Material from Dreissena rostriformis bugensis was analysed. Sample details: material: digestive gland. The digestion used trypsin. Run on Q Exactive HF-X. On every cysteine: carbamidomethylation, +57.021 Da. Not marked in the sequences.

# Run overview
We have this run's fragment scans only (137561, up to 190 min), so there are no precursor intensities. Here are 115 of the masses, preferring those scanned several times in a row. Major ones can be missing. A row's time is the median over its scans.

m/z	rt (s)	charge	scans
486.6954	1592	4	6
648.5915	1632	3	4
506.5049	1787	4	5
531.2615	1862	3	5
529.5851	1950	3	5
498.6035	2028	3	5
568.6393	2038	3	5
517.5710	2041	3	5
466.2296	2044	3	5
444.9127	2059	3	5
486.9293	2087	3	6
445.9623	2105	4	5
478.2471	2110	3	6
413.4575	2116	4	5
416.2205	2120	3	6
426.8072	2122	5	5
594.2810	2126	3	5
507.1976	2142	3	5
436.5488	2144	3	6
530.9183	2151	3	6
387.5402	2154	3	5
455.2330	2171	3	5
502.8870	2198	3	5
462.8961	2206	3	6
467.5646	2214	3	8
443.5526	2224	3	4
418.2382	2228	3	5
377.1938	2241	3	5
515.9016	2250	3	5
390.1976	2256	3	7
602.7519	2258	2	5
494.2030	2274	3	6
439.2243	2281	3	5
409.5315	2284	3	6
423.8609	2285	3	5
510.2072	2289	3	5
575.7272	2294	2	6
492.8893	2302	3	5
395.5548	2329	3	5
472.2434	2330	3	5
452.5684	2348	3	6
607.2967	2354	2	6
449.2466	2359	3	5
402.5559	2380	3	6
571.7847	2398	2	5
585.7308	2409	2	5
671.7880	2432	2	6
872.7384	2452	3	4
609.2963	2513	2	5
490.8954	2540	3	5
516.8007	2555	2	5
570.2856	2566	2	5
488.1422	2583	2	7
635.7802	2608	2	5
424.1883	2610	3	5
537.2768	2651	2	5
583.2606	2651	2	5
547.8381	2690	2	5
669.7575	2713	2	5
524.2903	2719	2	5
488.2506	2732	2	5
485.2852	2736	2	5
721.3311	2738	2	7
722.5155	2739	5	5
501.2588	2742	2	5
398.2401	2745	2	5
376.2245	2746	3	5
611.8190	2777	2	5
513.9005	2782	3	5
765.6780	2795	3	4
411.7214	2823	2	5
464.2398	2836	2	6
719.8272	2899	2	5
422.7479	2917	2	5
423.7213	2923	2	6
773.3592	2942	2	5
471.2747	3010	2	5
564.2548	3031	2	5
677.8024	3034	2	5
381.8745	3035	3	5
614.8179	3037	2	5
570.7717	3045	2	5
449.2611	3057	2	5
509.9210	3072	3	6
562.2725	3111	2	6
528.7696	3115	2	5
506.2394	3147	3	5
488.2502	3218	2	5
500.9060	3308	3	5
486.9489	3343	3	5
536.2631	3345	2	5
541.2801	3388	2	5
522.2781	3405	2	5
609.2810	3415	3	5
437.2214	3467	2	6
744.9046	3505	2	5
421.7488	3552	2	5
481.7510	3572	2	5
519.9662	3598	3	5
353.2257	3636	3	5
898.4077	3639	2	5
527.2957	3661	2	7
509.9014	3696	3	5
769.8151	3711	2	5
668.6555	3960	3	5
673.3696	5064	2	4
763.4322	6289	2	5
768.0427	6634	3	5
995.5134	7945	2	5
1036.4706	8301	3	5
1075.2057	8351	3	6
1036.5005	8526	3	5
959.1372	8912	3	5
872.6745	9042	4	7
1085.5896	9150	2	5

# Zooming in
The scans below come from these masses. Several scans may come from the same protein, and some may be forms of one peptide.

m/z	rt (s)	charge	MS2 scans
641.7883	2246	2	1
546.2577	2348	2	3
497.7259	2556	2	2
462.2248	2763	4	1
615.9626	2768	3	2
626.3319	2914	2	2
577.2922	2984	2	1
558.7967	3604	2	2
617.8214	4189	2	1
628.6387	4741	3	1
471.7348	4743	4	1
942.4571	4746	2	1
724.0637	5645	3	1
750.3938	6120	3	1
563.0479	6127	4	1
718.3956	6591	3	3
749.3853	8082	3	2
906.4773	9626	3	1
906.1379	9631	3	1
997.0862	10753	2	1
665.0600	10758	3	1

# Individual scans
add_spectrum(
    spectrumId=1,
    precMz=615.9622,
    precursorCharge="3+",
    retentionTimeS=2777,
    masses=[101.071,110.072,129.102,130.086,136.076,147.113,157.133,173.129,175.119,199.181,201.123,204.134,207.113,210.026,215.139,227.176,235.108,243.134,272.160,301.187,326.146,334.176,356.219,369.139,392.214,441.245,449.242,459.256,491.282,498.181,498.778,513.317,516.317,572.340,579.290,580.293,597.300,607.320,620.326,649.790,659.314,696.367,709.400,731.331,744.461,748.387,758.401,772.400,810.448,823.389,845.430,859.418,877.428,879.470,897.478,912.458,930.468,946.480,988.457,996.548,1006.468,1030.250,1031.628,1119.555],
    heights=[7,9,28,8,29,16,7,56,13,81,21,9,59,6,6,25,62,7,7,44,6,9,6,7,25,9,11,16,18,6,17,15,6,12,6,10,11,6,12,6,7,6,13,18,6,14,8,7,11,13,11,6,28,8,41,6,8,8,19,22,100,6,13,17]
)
Identified fragments:
y1+ 175.119
y10++ 649.790
y11++ 731.331
y13++ 823.389
b2+ 201.123
b3+ 272.160
a2+ 173.129
Imm-Q 101.071
Imm-H 110.072
Imm-Y 136.076
Assignment: TVAIYSEQDKMHMHR
ID confidence: 0.90
Source protein: Pyruvate carboxylase (DPMN_097245, A0A9D4LCL5, Dreissena polymorpha)
Probably mixed in: AYVSTHIGTPGK (2+), giving y1+ 147.113, y2+ 204.134, b2+ 235.108, y3+ 301.187, b3+ 334.176, y5+ 459.256, y6+ 572.340, b6+ 659.314, y7+ 709.400, b7+ 772.400, y8+ 810.448, y9+ 897.478, b9+ 930.468, y10+ 996.548

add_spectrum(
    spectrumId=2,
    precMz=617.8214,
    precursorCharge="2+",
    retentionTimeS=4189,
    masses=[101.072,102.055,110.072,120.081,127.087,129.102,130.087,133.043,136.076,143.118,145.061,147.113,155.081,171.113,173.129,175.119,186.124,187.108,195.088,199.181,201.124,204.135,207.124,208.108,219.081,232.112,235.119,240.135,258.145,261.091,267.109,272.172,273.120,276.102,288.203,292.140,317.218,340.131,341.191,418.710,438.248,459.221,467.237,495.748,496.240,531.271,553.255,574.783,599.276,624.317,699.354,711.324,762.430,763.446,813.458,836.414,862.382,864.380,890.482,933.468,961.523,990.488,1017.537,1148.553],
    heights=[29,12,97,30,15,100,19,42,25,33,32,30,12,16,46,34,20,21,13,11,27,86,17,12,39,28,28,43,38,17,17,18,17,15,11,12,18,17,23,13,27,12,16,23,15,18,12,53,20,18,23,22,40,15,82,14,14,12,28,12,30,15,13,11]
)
Identified fragments:
y1+ 147.113
y2+ 204.135
y3+ 317.218
b2+ 240.135
y1-H2O+ 129.102
y1-NH3+ 130.087
y2-H2O+ 186.124
y2-NH3+ 187.108
Imm-Q 101.072
Imm-E 102.055
Imm-Y 136.076
Assignment: (pyro)-QKADESYLIGK
ID confidence: 0.90
Source protein: Pyruvate carboxylase (DPMN_097245, A0A9D4LCL5, Dreissena polymorpha)

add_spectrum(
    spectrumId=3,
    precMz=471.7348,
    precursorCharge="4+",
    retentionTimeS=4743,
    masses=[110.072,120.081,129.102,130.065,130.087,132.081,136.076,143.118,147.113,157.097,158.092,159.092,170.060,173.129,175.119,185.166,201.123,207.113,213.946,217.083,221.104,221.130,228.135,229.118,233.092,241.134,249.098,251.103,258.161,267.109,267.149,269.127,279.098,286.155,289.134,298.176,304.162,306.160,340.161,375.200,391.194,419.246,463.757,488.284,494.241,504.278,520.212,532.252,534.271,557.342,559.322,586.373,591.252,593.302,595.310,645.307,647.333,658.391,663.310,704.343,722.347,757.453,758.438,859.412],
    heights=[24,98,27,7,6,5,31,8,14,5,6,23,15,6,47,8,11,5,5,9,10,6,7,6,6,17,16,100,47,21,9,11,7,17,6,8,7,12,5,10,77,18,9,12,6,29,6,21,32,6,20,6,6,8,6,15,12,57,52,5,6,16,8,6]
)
Identified fragments:
y1+ 175.119
y2+ 304.162
y3+ 391.194
y4+ 504.278
b2+ 267.109
b7+ 722.347
b8+ 859.412
y1-NH3+ 158.092
b2-H2O+ 249.098
b5-H2O+ 520.212
b6-H2O+ 591.252
b7-H2O+ 704.343
Imm-H 110.072
Imm-F 120.081
Imm-Y 136.076
Assignment: EHGVDAIHPGYGFLSER
ID confidence: 0.90
Source protein: Pyruvate carboxylase (DPMN_097245, A0A9D4LCL5, Dreissena polymorpha)

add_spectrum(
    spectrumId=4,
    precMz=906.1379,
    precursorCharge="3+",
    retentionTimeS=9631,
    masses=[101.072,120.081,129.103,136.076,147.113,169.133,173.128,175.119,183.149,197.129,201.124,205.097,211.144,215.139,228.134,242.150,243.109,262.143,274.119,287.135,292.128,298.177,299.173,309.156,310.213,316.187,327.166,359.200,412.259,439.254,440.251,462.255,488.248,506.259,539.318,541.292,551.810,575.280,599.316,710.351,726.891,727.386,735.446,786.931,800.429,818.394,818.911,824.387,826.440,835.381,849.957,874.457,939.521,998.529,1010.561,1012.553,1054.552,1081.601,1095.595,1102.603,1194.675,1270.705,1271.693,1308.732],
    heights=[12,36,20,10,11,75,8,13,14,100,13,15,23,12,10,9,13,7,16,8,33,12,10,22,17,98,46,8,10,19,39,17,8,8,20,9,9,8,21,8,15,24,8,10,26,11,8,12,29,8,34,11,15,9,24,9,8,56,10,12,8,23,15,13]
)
Identified fragments:
y1+ 147.113
y2+ 262.143
y4+ 462.255
y5+ 599.316
y6+ 727.386
y7+ 826.440
y8+ 939.521
y9+ 1010.561
y10+ 1081.601
y11+ 1194.675
y12+ 1308.732
y18++ 998.529
b2+ 205.097
b3+ 292.128
b5+ 506.259
b8+ 835.381
y1-H2O+ 129.103
y6-NH3+ 710.351
b3-H2O+ 274.119
b5-H2O+ 488.248
b6-H2O+ 575.280
internal-QGL 299.173
Imm-Q 101.072
Imm-F 120.081
Assignment: FGSLTSQNFQGLQNIAAIVQHSIDK
ID confidence: 0.99
Source protein: 26S proteasome non-ATPase regulatory subunit 9 (DPMN_075751, A0A9D4BPR3, Dreissena polymorpha)

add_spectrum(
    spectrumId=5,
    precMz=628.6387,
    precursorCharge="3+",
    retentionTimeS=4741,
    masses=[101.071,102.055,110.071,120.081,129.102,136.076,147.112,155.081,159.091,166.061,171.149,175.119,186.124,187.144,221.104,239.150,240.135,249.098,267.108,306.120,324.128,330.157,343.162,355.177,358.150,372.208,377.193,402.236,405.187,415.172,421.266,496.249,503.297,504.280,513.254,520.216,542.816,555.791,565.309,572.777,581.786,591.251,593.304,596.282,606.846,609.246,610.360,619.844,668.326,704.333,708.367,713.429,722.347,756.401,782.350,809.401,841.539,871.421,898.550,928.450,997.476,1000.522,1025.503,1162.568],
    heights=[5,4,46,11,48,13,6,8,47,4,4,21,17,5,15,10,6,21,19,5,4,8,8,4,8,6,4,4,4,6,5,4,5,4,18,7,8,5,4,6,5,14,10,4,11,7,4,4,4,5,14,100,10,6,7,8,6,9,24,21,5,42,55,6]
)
Same neutral mass as scan 3, at another charge and at about the same time. Shared peaks include scan 3's b2+, b7+, y1+ and y4+.
Identified fragments:
y1+ 175.119
y4+ 504.280
y6+ 708.367
y7+ 871.421
y8+ 928.450
y9+ 1025.503
y9++ 513.254
y10+ 1162.568
y10++ 581.786
y15++ 809.401
b2+ 267.108
b3+ 324.128
b7+ 722.347
y10-H2O++ 572.777
b2-H2O+ 249.098
b3-H2O+ 306.120
b4-H2O+ 405.187
b5-H2O+ 520.216
b6-H2O+ 591.251
b7-H2O+ 704.333
a1+ 102.055
internal-PG 155.081
internal-GVDA 343.162
Imm-H 110.071
Imm-F 120.081
Imm-Y 136.076
Assignment: EHGVDAIHPGYGFLSER
ID confidence: 0.99
Source protein: Pyruvate carboxylase (DPMN_097245, A0A9D4LCL5, Dreissena polymorpha)

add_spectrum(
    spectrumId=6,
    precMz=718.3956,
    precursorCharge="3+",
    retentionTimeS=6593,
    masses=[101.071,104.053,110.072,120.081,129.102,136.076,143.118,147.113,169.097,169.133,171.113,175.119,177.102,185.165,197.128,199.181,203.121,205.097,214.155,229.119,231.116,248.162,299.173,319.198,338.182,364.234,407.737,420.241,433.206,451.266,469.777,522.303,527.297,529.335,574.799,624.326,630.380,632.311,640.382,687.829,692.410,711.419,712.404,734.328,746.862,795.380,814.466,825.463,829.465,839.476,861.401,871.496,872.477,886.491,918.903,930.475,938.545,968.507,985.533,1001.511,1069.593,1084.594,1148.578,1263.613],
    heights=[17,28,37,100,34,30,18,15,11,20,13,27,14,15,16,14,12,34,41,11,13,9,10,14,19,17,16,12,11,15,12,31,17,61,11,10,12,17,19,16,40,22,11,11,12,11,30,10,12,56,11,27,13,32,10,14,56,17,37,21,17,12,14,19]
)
Identified fragments:
y1+ 147.113
y2+ 248.162
y3+ 319.198
y5+ 529.335
y6+ 630.380
y8+ 814.466
y8++ 407.737
y9+ 871.496
y10+ 985.533
y11+ 1084.594
b3+ 364.234
b4+ 527.297
b5+ 640.382
b6+ 711.419
b7+ 839.476
b7++ 420.241
b8+ 938.545
b8++ 469.777
b9+ 1069.593
y1-H2O+ 129.102
y10-NH3+ 968.507
a2+ 199.181
internal-VM-CO 203.121
internal-VM 231.116
internal-AQV 299.173
Imm-Q 101.071
Imm-M 104.053
Imm-H 110.072
Imm-Y 136.076
Assignment: LLHYLAQVMVNGPSTPLATK
ID confidence: 0.99
Source protein: Pyruvate carboxylase (DPMN_097245, A0A9D4LCL5, Dreissena polymorpha)

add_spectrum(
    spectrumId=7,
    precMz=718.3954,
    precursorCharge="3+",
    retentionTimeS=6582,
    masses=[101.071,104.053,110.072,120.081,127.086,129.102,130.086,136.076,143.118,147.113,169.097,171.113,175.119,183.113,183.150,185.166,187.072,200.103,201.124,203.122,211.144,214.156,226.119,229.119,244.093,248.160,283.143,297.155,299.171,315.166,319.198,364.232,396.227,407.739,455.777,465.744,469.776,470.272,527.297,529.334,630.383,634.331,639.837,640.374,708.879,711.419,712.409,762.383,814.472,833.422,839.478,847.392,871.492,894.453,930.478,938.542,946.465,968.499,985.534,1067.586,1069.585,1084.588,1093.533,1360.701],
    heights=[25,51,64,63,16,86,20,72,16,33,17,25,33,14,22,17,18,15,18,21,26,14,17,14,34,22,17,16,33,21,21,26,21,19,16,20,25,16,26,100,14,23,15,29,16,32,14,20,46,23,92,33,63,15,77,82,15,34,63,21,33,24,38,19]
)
The same precursor as scan 6 and at about the same time. The peaks in common include that scan's y3+, y5+, y6+, y8+, y8++, y9+, y10+ and y11+.
Identified fragments:
y1+ 147.113
y2+ 248.160
y3+ 319.198
y5+ 529.334
y6+ 630.383
y8+ 814.472
y8++ 407.739
y9+ 871.492
y10+ 985.534
y11+ 1084.588
b3+ 364.232
b4+ 527.297
b5+ 640.374
b6+ 711.419
b7+ 839.478
b8+ 938.542
b8++ 469.776
b9+ 1069.585
y1-H2O+ 129.102
y1-NH3+ 130.086
y10-NH3+ 968.499
y11-NH3+ 1067.586
internal-PL-CO 183.150
internal-AQ 200.103
internal-PL 211.144
internal-AQV 299.171
Imm-Q 101.071
Imm-M 104.053
Imm-H 110.072
Imm-Y 136.076
Assignment: LLHYLAQVMVNGPSTPLATK
ID confidence: 0.99
Source protein: Pyruvate carboxylase (DPMN_097245, A0A9D4LCL5, Dreissena polymorpha)
Probably mixed in: GEGVFVWDVEGNK (2+), giving b2+ 187.072, b3+ 244.093, y7+ 847.392, y8+ 946.465, y9+ 1093.533

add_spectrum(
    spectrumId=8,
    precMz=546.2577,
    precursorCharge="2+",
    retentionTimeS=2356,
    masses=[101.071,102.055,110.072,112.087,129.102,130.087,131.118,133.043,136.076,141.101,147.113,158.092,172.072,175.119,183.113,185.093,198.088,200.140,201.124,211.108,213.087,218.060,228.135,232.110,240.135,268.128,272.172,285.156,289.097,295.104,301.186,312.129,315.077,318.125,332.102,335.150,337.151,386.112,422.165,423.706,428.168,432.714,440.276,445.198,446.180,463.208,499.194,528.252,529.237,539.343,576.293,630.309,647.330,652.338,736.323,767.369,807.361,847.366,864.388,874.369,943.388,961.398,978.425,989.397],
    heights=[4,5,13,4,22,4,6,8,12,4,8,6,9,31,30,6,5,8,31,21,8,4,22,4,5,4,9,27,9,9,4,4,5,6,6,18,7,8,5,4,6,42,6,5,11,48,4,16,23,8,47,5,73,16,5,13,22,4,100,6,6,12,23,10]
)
Identified fragments:
y1+ 175.119
y2+ 335.150
y3+ 463.208
y4+ 576.293
y5+ 647.330
y6+ 807.361
y7+ 864.388
y8+ 978.425
b2+ 228.135
b3+ 285.156
y1-NH3+ 158.092
y2-NH3+ 318.125
y3-H2O+ 445.198
y3-NH3+ 446.180
y5-NH3+ 630.309
y8-NH3+ 961.398
b2-NH3+ 211.108
b3-NH3+ 268.128
b5-NH3+ 499.194
a2+ 200.140
internal-NG 172.072
internal-GC 218.060
internal-QC 289.097
internal-NGC 332.102
Imm-Q 101.071
Imm-R-NH3 112.087
Imm-C(cam) 133.043
Assignment: LNGCAIQCR
ID confidence: 0.99
Source protein: Pyruvate carboxylase (DPMN_097245, A0A9D4LCL5, Dreissena polymorpha)

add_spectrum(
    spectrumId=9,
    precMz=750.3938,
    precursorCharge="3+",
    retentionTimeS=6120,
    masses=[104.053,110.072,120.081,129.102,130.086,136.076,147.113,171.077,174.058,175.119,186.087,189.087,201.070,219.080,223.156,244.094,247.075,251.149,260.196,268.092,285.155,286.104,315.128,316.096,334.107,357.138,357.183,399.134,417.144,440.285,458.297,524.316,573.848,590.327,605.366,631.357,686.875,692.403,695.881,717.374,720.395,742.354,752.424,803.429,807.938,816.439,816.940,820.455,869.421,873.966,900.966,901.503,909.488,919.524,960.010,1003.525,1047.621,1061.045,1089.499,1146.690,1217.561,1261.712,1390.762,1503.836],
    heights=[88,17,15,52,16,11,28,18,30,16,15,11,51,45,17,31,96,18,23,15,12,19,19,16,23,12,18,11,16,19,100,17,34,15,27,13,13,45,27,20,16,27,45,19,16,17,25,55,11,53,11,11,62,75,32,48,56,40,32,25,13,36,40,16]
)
Identified fragments:
y1+ 175.119
y5+ 717.374
y6+ 816.439
b2+ 251.149
b6+ 720.395
a2+ 223.156
a6+ 692.403
Imm-H 110.072
Imm-Y 136.076
Assignment: HIEVQILGDSAGNVVHLYER
ID confidence: 0.90
Source protein: Pyruvate carboxylase (DPMN_097245, A0A9D4LCL5, Dreissena polymorpha)
Probably mixed in: QGVQGYDMSTFIR (2+), giving b2+ 186.087, b3+ 285.155, y7+ 869.421, y9+ 1089.499, y10+ 1217.561

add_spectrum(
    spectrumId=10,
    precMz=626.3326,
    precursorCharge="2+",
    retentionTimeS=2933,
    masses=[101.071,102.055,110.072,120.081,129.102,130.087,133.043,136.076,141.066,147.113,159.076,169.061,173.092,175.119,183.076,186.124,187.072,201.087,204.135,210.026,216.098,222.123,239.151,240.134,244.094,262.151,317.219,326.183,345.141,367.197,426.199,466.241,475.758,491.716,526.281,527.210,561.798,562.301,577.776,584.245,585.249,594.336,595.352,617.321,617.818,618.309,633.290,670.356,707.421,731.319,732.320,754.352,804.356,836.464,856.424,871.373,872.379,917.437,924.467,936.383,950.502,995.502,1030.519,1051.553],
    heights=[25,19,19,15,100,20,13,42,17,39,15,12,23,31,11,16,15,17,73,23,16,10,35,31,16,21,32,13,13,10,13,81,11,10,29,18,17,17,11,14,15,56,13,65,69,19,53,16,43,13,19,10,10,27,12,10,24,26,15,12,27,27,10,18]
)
Against scan 2, this peptide measures about 17.02 Da heavier. Recurring here: that scan's y1+, y2+ and y3+.
Identified fragments:
y1+ 147.113
y2+ 204.135
y3+ 317.219
y8+ 924.467
y9+ 995.502
y10++ 562.301
y1-H2O+ 129.102
y1-NH3+ 130.087
y2-H2O+ 186.124
b2-H2O+ 239.151
b2-NH3+ 240.134
b4-NH3+ 426.199
b7-H2O+ 804.356
b8-H2O+ 917.437
b9-H2O+ 1030.519
a1+ 101.071
precursor-NH3++ 617.818
Imm-E 102.055
Imm-Y 136.076
Assignment: QKADESYLIGK
ID confidence: 0.99
Source protein: Pyruvate carboxylase (DPMN_097245, A0A9D4LCL5, Dreissena polymorpha)

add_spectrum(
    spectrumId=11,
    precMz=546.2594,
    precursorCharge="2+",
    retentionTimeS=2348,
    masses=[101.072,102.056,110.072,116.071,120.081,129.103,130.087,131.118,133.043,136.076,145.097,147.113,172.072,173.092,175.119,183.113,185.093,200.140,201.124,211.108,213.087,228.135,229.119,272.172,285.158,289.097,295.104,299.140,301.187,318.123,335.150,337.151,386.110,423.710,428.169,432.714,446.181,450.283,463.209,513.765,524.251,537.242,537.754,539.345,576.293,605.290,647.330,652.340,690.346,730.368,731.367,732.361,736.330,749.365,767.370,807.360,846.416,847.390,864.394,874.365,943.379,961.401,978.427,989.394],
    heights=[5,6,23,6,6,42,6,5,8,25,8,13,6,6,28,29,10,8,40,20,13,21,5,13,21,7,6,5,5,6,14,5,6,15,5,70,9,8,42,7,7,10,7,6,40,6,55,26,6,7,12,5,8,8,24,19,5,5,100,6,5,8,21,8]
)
The same precursor as scan 8 and at about the same time. Recurring here: scan 8's b3+, y1+, y2+, y3+, y4+, y5+, y6+ and y8+.
Identified fragments:
y1+ 175.119
y2+ 335.150
y3+ 463.209
y4+ 576.293
y5+ 647.330
y6+ 807.360
y8+ 978.427
b2+ 228.135
b3+ 285.158
y2-NH3+ 318.123
y3-NH3+ 446.181
y8-NH3+ 961.401
b2-NH3+ 211.108
a2+ 200.140
internal-NG 172.072
internal-QC 289.097
Imm-Q 101.072
Imm-C(cam) 133.043
Assignment: LNGCAIQCR
ID confidence: 0.99
Source protein: Pyruvate carboxylase (DPMN_097245, A0A9D4LCL5, Dreissena polymorpha)

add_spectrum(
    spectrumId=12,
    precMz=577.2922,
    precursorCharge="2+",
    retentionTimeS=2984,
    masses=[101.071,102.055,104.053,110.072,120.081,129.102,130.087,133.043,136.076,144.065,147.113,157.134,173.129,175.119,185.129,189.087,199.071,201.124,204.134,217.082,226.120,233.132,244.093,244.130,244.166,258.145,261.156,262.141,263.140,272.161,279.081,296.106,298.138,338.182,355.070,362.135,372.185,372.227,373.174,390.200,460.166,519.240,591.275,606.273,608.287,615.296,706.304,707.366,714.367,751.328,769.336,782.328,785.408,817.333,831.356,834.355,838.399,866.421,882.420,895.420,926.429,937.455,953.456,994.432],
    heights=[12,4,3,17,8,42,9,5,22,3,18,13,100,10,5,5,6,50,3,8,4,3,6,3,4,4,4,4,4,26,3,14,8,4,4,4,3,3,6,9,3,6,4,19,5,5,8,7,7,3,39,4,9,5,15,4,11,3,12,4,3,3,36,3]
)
Identified fragments:
y1+ 147.113
y2+ 262.141
y3+ 390.200
y4+ 519.240
y5+ 606.273
y6+ 769.336
y7+ 882.420
y8+ 953.456
b2+ 201.124
b3+ 272.161
y1-H2O+ 129.102
y1-NH3+ 130.087
y2-H2O+ 244.130
y3-H2O+ 372.185
y3-NH3+ 373.174
y6-H2O+ 751.328
a2+ 173.129
a3+ 244.166
internal-AI-CO 157.134
internal-AI 185.129
internal-SE-CO 189.087
internal-SE-H2O 199.071
internal-SE 217.082
internal-QD 244.093
internal-SEQD 460.166
Imm-Q 101.071
Imm-E 102.055
Imm-Y 136.076
Assignment: TVAIYSEQDK
ID confidence: 0.99
Source protein: Pyruvate carboxylase (DPMN_097245, A0A9D4LCL5, Dreissena polymorpha)
Probably mixed in: KLEEDVAIQDDSNQK (3+), giving y5+ 591.275, b5+ 615.296, y6+ 706.304, b6+ 714.367, b7+ 785.408, y7+ 834.355

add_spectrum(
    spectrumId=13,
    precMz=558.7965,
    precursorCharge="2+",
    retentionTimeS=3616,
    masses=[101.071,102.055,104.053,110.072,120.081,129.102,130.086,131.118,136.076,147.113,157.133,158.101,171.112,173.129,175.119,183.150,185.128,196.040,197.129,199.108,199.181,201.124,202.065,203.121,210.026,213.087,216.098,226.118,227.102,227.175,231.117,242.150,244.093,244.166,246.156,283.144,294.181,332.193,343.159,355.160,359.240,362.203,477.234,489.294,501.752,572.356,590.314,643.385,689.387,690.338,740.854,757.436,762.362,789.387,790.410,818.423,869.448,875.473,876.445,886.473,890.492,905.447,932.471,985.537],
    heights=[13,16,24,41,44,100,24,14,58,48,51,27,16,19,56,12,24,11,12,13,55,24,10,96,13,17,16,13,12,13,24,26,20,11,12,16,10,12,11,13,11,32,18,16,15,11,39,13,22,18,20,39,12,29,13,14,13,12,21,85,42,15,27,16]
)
Identified fragments:
y1+ 147.113
y3+ 362.203
y4+ 477.234
y5+ 590.314
y6+ 689.387
y7+ 818.423
y8+ 932.471
b2+ 185.128
y1-H2O+ 129.102
y1-NH3+ 130.086
a2+ 157.133
Imm-Q 101.071
Imm-E 102.055
Assignment: ALNEVLDSQK
ID confidence: 0.99
Source protein: 26S proteasome non-ATPase regulatory subunit 9 (DPMN_075751, A0A9D4BPR3, Dreissena polymorpha)

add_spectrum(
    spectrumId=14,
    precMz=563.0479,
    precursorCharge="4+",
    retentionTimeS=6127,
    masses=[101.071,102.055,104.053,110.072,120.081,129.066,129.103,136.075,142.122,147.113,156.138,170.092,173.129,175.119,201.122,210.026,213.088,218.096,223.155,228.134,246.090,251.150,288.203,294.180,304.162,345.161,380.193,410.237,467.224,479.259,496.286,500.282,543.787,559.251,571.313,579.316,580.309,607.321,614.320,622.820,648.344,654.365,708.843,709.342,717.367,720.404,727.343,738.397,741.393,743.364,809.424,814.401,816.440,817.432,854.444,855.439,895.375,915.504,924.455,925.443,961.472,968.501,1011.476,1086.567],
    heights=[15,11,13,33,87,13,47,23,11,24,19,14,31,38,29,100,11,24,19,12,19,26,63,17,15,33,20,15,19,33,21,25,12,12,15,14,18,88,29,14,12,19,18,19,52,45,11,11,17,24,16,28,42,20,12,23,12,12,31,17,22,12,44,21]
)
The same neutral mass as scan 9, at another charge and at about the same time. Recurring here: that scan's b2+, b6+, y1+, y5+ and y6+.
Identified fragments:
y1+ 175.119
y2+ 304.162
y3+ 467.224
y4+ 580.309
y5+ 717.367
y6+ 816.440
y7+ 915.504
y9+ 1086.567
y9++ 543.787
y11++ 622.820
y13++ 708.843
b2+ 251.150
b3+ 380.193
b4+ 479.259
b5+ 607.321
b6+ 720.404
a2+ 223.155
Imm-Q 101.071
Imm-E 102.055
Imm-H 110.072
Imm-Y 136.075
y13++ 13C 709.342
Assignment: HIEVQILGDSAGNVVHLYER
ID confidence: 0.99
Source protein: Pyruvate carboxylase (DPMN_097245, A0A9D4LCL5, Dreissena polymorpha)

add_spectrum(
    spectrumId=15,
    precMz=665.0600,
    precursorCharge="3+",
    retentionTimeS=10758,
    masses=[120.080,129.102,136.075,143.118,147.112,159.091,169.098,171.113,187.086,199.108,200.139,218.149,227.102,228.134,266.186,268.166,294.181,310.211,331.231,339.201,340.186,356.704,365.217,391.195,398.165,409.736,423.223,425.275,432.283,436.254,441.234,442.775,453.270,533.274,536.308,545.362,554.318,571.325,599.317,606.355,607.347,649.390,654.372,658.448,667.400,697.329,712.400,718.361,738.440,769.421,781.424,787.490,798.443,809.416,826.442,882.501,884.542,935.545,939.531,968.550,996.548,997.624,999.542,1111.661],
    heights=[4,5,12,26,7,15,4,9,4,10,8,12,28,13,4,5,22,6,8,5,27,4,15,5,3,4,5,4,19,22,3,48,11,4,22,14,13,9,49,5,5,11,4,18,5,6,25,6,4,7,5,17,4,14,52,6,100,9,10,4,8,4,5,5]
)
Identified fragments:
y1+ 147.112
y2+ 218.149
y3+ 331.231
y4+ 432.283
y5+ 545.362
y6+ 658.448
y7+ 787.490
y8+ 884.542
y8++ 442.775
y9+ 997.624
y10+ 1111.661
b2+ 171.113
b3+ 268.166
b4+ 365.217
b7+ 606.355
b8+ 769.421
b9+ 882.501
b10+ 996.548
y1-H2O+ 129.102
y2-H2O+ 200.139
a2+ 143.118
a10+ 968.550
internal-PE-CO 199.108
internal-PE 227.102
internal-LN 228.134
internal-PPV 294.181
internal-PVAA 339.201
internal-IPE 340.186
internal-YLN 391.195
internal-PPVAA 436.254
internal-IPEI 453.270
internal-PEIIT 554.318
internal-PPVAAY 599.317
internal-PEIITI 667.400
Imm-Y 136.075
Assignment: GLPPVAAYLNIPEIITIAK
ID confidence: 0.99
Source protein: Pyruvate carboxylase (DPMN_097245, A0A9D4LCL5, Dreissena polymorpha)

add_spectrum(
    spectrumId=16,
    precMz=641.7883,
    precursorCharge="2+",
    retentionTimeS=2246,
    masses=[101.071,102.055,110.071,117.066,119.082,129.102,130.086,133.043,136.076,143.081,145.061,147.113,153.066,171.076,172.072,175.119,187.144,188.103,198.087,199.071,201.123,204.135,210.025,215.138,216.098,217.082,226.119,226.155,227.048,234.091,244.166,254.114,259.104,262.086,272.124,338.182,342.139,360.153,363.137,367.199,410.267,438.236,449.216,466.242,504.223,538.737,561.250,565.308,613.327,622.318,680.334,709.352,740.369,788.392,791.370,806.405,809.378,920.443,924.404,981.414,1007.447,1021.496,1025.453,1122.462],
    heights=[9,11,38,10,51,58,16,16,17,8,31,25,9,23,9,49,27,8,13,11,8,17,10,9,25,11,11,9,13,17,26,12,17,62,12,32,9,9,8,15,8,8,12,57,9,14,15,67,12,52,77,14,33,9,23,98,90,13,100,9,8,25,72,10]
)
Identified fragments:
y1+ 147.113
y2+ 204.135
y3+ 367.199
y4+ 438.236
y6+ 622.318
y7+ 709.352
y8+ 806.405
y9+ 920.443
y10+ 1021.496
b2+ 262.086
b3+ 363.137
y1-H2O+ 129.102
y1-NH3+ 130.086
y8-H2O+ 788.392
a2+ 234.091
internal-SPS-H2O 254.114
internal-SPS 272.124
Imm-C(cam) 133.043
Imm-Y 136.076
Assignment: TCTNPSPSAYGK
ID confidence: 0.99
Source protein: C1q domain-containing protein (DPMN_082643, A0A9D3Y8G8, Dreissena polymorpha)

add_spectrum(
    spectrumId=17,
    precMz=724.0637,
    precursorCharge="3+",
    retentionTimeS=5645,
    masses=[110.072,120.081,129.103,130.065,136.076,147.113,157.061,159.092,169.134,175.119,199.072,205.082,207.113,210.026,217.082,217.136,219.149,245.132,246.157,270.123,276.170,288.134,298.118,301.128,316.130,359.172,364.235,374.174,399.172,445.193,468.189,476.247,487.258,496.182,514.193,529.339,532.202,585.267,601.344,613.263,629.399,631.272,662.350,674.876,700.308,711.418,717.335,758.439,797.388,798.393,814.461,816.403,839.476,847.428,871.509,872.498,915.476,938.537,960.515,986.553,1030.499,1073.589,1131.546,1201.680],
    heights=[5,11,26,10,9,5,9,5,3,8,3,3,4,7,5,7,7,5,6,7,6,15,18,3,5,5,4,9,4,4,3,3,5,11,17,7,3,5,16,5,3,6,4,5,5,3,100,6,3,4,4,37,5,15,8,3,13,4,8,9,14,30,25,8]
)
Identified fragments:
y1+ 147.113
y5+ 529.339
y8+ 814.461
b3+ 364.235
b6+ 711.418
b7+ 839.476
b8+ 938.537
y1-H2O+ 129.103
Imm-H 110.072
Imm-Y 136.076
Assignment: LLHYLAQVM(ox)VNGPSTPLATK as its M+1 isotope
ID confidence: 0.60
Source protein: Pyruvate carboxylase (DPMN_097245, A0A9D4LCL5, Dreissena polymorpha), if the peptide is right

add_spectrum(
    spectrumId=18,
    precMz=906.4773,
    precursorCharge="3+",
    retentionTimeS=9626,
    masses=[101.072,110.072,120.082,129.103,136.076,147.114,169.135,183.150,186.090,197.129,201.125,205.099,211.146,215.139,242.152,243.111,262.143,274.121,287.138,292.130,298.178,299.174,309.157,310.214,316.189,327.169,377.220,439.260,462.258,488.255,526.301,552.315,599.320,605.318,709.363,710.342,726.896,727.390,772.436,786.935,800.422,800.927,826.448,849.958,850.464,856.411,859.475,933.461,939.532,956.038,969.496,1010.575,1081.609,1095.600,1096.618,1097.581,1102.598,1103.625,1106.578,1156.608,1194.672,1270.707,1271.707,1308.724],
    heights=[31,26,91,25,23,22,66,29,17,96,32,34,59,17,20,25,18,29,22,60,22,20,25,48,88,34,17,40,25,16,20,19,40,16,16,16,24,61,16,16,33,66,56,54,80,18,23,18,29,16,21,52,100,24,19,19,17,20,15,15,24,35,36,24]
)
Identified fragments:
y1+ 147.114
y2+ 262.143
y4+ 462.258
y5+ 599.320
y7+ 826.448
y8+ 939.532
y9+ 1010.575
y10+ 1081.609
y12+ 1308.724
y21++ 1156.608
b2+ 205.099
b3+ 292.130
y1-H2O+ 129.103
y6-H2O+ 709.363
y6-NH3+ 710.342
y16-NH3++ 859.475
y20-NH3++ 1097.581
b3-H2O+ 274.121
b5-H2O+ 488.255
internal-QGL 299.174
Imm-Q 101.072
Imm-H 110.072
Imm-F 120.082
Assignment: FGSLTSQNFQGLQNIAAIVQHSIDK as its M+1 isotope
ID confidence: 0.95
Source protein: 26S proteasome non-ATPase regulatory subunit 9 (DPMN_075751, A0A9D4BPR3, Dreissena polymorpha)

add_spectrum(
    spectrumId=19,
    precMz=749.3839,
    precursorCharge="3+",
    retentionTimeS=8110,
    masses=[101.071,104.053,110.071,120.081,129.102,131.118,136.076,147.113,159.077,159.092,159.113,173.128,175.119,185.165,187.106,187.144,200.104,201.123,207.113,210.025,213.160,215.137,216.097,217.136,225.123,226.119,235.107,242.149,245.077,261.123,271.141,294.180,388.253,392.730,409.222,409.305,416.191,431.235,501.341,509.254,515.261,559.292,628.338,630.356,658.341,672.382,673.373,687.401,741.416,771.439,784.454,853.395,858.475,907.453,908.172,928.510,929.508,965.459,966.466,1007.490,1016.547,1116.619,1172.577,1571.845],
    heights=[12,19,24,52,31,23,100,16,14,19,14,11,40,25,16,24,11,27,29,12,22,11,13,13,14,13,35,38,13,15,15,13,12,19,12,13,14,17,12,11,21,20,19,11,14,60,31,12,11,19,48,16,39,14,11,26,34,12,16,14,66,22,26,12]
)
Identified fragments:
y1+ 147.113
y3++ 159.113
y4+ 388.253
y5+ 501.341
y7+ 687.401
y8+ 784.454
y8++ 392.730
y10+ 928.510
y12+ 1172.577
b2+ 242.149
y1-H2O+ 129.102
b2-NH3+ 225.123
internal-GNV 271.141
internal-PFGN 416.191
internal-PFGNV 515.261
Imm-Q 101.071
Imm-M 104.053
Imm-F 120.081
y10+ 13C 929.508
Assignment: LQPFGNVMSVDEGSPADLAGLK as its M+1 isotope
ID confidence: 0.85
Source protein: 26S proteasome non-ATPase regulatory subunit 9 (DPMN_075751, A0A9D4BPR3, Dreissena polymorpha)

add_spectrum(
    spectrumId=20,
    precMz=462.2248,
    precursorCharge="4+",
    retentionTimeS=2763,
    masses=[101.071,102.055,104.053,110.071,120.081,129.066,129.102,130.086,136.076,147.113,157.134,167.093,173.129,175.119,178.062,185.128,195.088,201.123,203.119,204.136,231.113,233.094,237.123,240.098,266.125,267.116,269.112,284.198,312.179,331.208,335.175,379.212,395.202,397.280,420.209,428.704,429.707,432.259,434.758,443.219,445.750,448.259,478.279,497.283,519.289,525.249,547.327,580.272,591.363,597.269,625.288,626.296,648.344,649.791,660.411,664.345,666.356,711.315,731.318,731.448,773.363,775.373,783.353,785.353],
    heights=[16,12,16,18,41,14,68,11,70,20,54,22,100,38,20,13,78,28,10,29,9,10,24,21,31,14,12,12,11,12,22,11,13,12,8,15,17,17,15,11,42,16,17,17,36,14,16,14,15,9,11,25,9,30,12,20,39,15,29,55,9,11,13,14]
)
The same neutral mass as scan 1, in a different charge state and at about the same time. Recurring here: that scan's b2+, y1+, y10++ and y11++.
Identified fragments:
y1+ 175.119
y2+ 312.179
y3+ 443.219
y4+ 580.272
y5+ 711.315
y6++ 420.209
y10++ 649.791
y11++ 731.318
b2+ 201.123
y9-H2O++ 597.269
b11-NH3++ 625.288
a2+ 173.129
internal-VAI 284.198
Imm-Q 101.071
Imm-E 102.055
Imm-M 104.053
Imm-H 110.071
Imm-Y 136.076
Assignment: TVAIYSEQDKMHMHR
ID confidence: 0.99
Source protein: Pyruvate carboxylase (DPMN_097245, A0A9D4LCL5, Dreissena polymorpha)

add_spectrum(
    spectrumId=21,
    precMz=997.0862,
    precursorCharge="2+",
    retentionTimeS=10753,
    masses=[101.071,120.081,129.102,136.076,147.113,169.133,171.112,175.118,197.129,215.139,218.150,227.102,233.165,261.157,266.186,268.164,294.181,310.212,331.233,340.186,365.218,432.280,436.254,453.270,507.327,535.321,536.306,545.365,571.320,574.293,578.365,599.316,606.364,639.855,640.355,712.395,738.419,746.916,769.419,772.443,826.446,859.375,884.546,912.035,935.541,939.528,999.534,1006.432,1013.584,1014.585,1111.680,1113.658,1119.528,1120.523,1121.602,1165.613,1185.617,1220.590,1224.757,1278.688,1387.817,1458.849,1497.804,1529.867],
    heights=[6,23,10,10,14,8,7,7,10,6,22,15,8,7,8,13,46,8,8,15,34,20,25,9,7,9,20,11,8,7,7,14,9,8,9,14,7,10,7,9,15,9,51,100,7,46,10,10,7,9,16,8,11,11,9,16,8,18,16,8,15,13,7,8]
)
Same neutral mass as scan 15, at another charge and at about the same time. The peaks in common include that scan's b8+, y1+, y2+, y3+, y4+, y5+, y8+ and y10+.
Identified fragments:
y1+ 147.113
y2+ 218.150
y3+ 331.233
y4+ 432.280
y5+ 545.365
y8+ 884.546
y10+ 1111.680
y11+ 1224.757
y12+ 1387.817
y13+ 1458.849
y14+ 1529.867
y17++ 912.035
b2+ 171.112
b3+ 268.164
b4+ 365.218
b6+ 535.321
b7+ 606.364
b8+ 769.419
y1-H2O+ 129.102
a6+ 507.327
a7+ 578.365
internal-PV-CO 169.133
internal-PV 197.129
internal-IT 215.139
internal-PE 227.102
internal-PPV 294.181
internal-IPE 340.186
internal-PPVAA 436.254
internal-IPEI 453.270
internal-PPVAAY 599.316
Imm-Y 136.076
Assignment: GLPPVAAYLNIPEIITIAK
ID confidence: 0.99
Source protein: Pyruvate carboxylase (DPMN_097245, A0A9D4LCL5, Dreissena polymorpha)

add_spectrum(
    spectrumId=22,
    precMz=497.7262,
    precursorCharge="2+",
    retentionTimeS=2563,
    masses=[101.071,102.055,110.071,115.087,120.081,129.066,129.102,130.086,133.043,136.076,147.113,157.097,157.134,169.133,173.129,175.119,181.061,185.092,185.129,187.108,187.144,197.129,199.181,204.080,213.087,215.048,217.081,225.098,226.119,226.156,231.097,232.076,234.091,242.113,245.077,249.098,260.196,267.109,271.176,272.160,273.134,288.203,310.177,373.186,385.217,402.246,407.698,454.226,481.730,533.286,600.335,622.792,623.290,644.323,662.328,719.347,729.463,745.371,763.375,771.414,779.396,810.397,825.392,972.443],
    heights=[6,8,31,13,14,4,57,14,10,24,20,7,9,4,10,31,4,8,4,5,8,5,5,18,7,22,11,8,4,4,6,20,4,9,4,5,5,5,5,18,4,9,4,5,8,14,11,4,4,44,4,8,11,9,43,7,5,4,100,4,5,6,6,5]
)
Identified fragments:
y1+ 175.119
y2+ 288.203
y3+ 402.246
y4+ 533.286
y5+ 662.328
y6+ 763.375
b2+ 232.076
y2-NH3+ 271.176
y3-NH3+ 385.217
y5-H2O+ 644.323
y6-H2O+ 745.371
y6-H2O++ 373.186
a2+ 204.080
Imm-E 102.055
Imm-C(cam) 133.043
Assignment: ACTEMNIR
ID confidence: 0.99
Source protein: Pyruvate carboxylase (DPMN_097245, A0A9D4LCL5, Dreissena polymorpha)

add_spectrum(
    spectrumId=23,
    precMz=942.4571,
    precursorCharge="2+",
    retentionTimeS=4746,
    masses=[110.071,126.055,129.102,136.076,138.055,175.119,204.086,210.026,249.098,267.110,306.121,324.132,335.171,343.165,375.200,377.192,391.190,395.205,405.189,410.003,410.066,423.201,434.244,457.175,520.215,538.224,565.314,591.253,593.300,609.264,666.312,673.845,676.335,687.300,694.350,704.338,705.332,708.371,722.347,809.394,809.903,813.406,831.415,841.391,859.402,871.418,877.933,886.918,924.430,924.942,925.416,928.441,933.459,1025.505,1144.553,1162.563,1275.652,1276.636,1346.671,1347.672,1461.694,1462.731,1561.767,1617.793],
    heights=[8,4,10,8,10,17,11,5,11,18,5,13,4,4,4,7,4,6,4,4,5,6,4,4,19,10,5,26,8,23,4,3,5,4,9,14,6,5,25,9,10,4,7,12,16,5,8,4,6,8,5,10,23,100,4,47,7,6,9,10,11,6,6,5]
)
The same neutral mass as scan 5, at another charge and at about the same time. Recurring here: that scan's b7+, y1+, y6+, y7+, y8+, y9+, y10+ and y15++.
Identified fragments:
y1+ 175.119
y3+ 391.190
y6+ 708.371
y7+ 871.418
y8+ 928.441
y9+ 1025.505
y10+ 1162.563
y11+ 1275.652
y12+ 1346.671
y12++ 673.845
y13+ 1461.694
y15+ 1617.793
y15++ 809.394
y16++ 877.933
b2+ 267.110
b3+ 324.132
b4+ 423.201
b5+ 538.224
b6+ 609.264
b7+ 722.347
b8+ 859.402
y10-H2O+ 1144.553
b2-H2O+ 249.098
b3-H2O+ 306.121
b4-H2O+ 405.189
b5-H2O+ 520.215
b6-H2O+ 591.253
b7-H2O+ 704.338
b8-H2O+ 841.391
a4+ 395.205
a7+ 694.350
a8+ 831.415
precursor-H2O++ 933.459
Imm-H 110.071
Imm-Y 136.076
y15++ 13C 809.903
y12+ 13C 1347.672
Assignment: EHGVDAIHPGYGFLSER
ID confidence: 0.99
Source protein: Pyruvate carboxylase (DPMN_097245, A0A9D4LCL5, Dreissena polymorpha)

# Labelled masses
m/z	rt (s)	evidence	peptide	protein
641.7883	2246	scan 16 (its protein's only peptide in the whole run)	TCTNPSPSAYGK	C1q domain-containing protein (A0A9D3Y8G8) (rests on one peptide)
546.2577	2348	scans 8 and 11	LNGCAIQCR	Pyruvate carboxylase (A0A9D4LCL5)
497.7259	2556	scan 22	ACTEMNIR	Pyruvate carboxylase (A0A9D4LCL5)
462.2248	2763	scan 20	TVAIYSEQDKMHMHR	Pyruvate carboxylase (A0A9D4LCL5)
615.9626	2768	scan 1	TVAIYSEQDKMHMHR	Pyruvate carboxylase (A0A9D4LCL5)
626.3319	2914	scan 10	QKADESYLIGK	Pyruvate carboxylase (A0A9D4LCL5)
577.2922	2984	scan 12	TVAIYSEQDK	Pyruvate carboxylase (A0A9D4LCL5)
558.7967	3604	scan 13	ALNEVLDSQK	26S proteasome non-ATPase regulatory subunit 9 (A0A9D4BPR3)
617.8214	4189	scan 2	(pyro)-QKADESYLIGK	Pyruvate carboxylase (A0A9D4LCL5)
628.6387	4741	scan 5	EHGVDAIHPGYGFLSER	Pyruvate carboxylase (A0A9D4LCL5)
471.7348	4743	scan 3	EHGVDAIHPGYGFLSER	Pyruvate carboxylase (A0A9D4LCL5)
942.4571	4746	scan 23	EHGVDAIHPGYGFLSER	Pyruvate carboxylase (A0A9D4LCL5)
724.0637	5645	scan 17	LLHYLAQVM(ox)VNGPSTPLATK as its M+1 isotope (uncertain)	Pyruvate carboxylase (A0A9D4LCL5), if the peptide is right
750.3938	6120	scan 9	HIEVQILGDSAGNVVHLYER	Pyruvate carboxylase (A0A9D4LCL5)
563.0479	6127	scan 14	HIEVQILGDSAGNVVHLYER	Pyruvate carboxylase (A0A9D4LCL5)
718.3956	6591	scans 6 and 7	LLHYLAQVMVNGPSTPLATK	Pyruvate carboxylase (A0A9D4LCL5)
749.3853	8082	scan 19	LQPFGNVMSVDEGSPADLAGLK as its M+1 isotope	26S proteasome non-ATPase regulatory subunit 9 (A0A9D4BPR3)
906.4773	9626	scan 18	FGSLTSQNFQGLQNIAAIVQHSIDK as its M+1 isotope	26S proteasome non-ATPase regulatory subunit 9 (A0A9D4BPR3)
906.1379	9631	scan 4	FGSLTSQNFQGLQNIAAIVQHSIDK	26S proteasome non-ATPase regulatory subunit 9 (A0A9D4BPR3)
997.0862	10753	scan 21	GLPPVAAYLNIPEIITIAK	Pyruvate carboxylase (A0A9D4LCL5)
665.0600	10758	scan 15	GLPPVAAYLNIPEIITIAK	Pyruvate carboxylase (A0A9D4LCL5)

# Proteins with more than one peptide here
- Scans 1, 2, 3, 5, 6, 7, 8, 9, 10, 11, 12, 14, 15, 20, 21, 22 and 23: 9 peptides of Pyruvate carboxylase (DPMN_097245, A0A9D4LCL5, Dreissena polymorpha). These scans cover residues 74-143, 263-282, 388-396 and 519-538 of its 761 residues. Scan 17 may belong here too.
- Scans 4, 13, 18 and 19: 3 peptides of 26S proteasome non-ATPase regulatory subunit 9 (DPMN_075751, A0A9D4BPR3, Dreissena polymorpha). These scans cover residues 26-35, 119-140 and 148-172 of its 211 residues.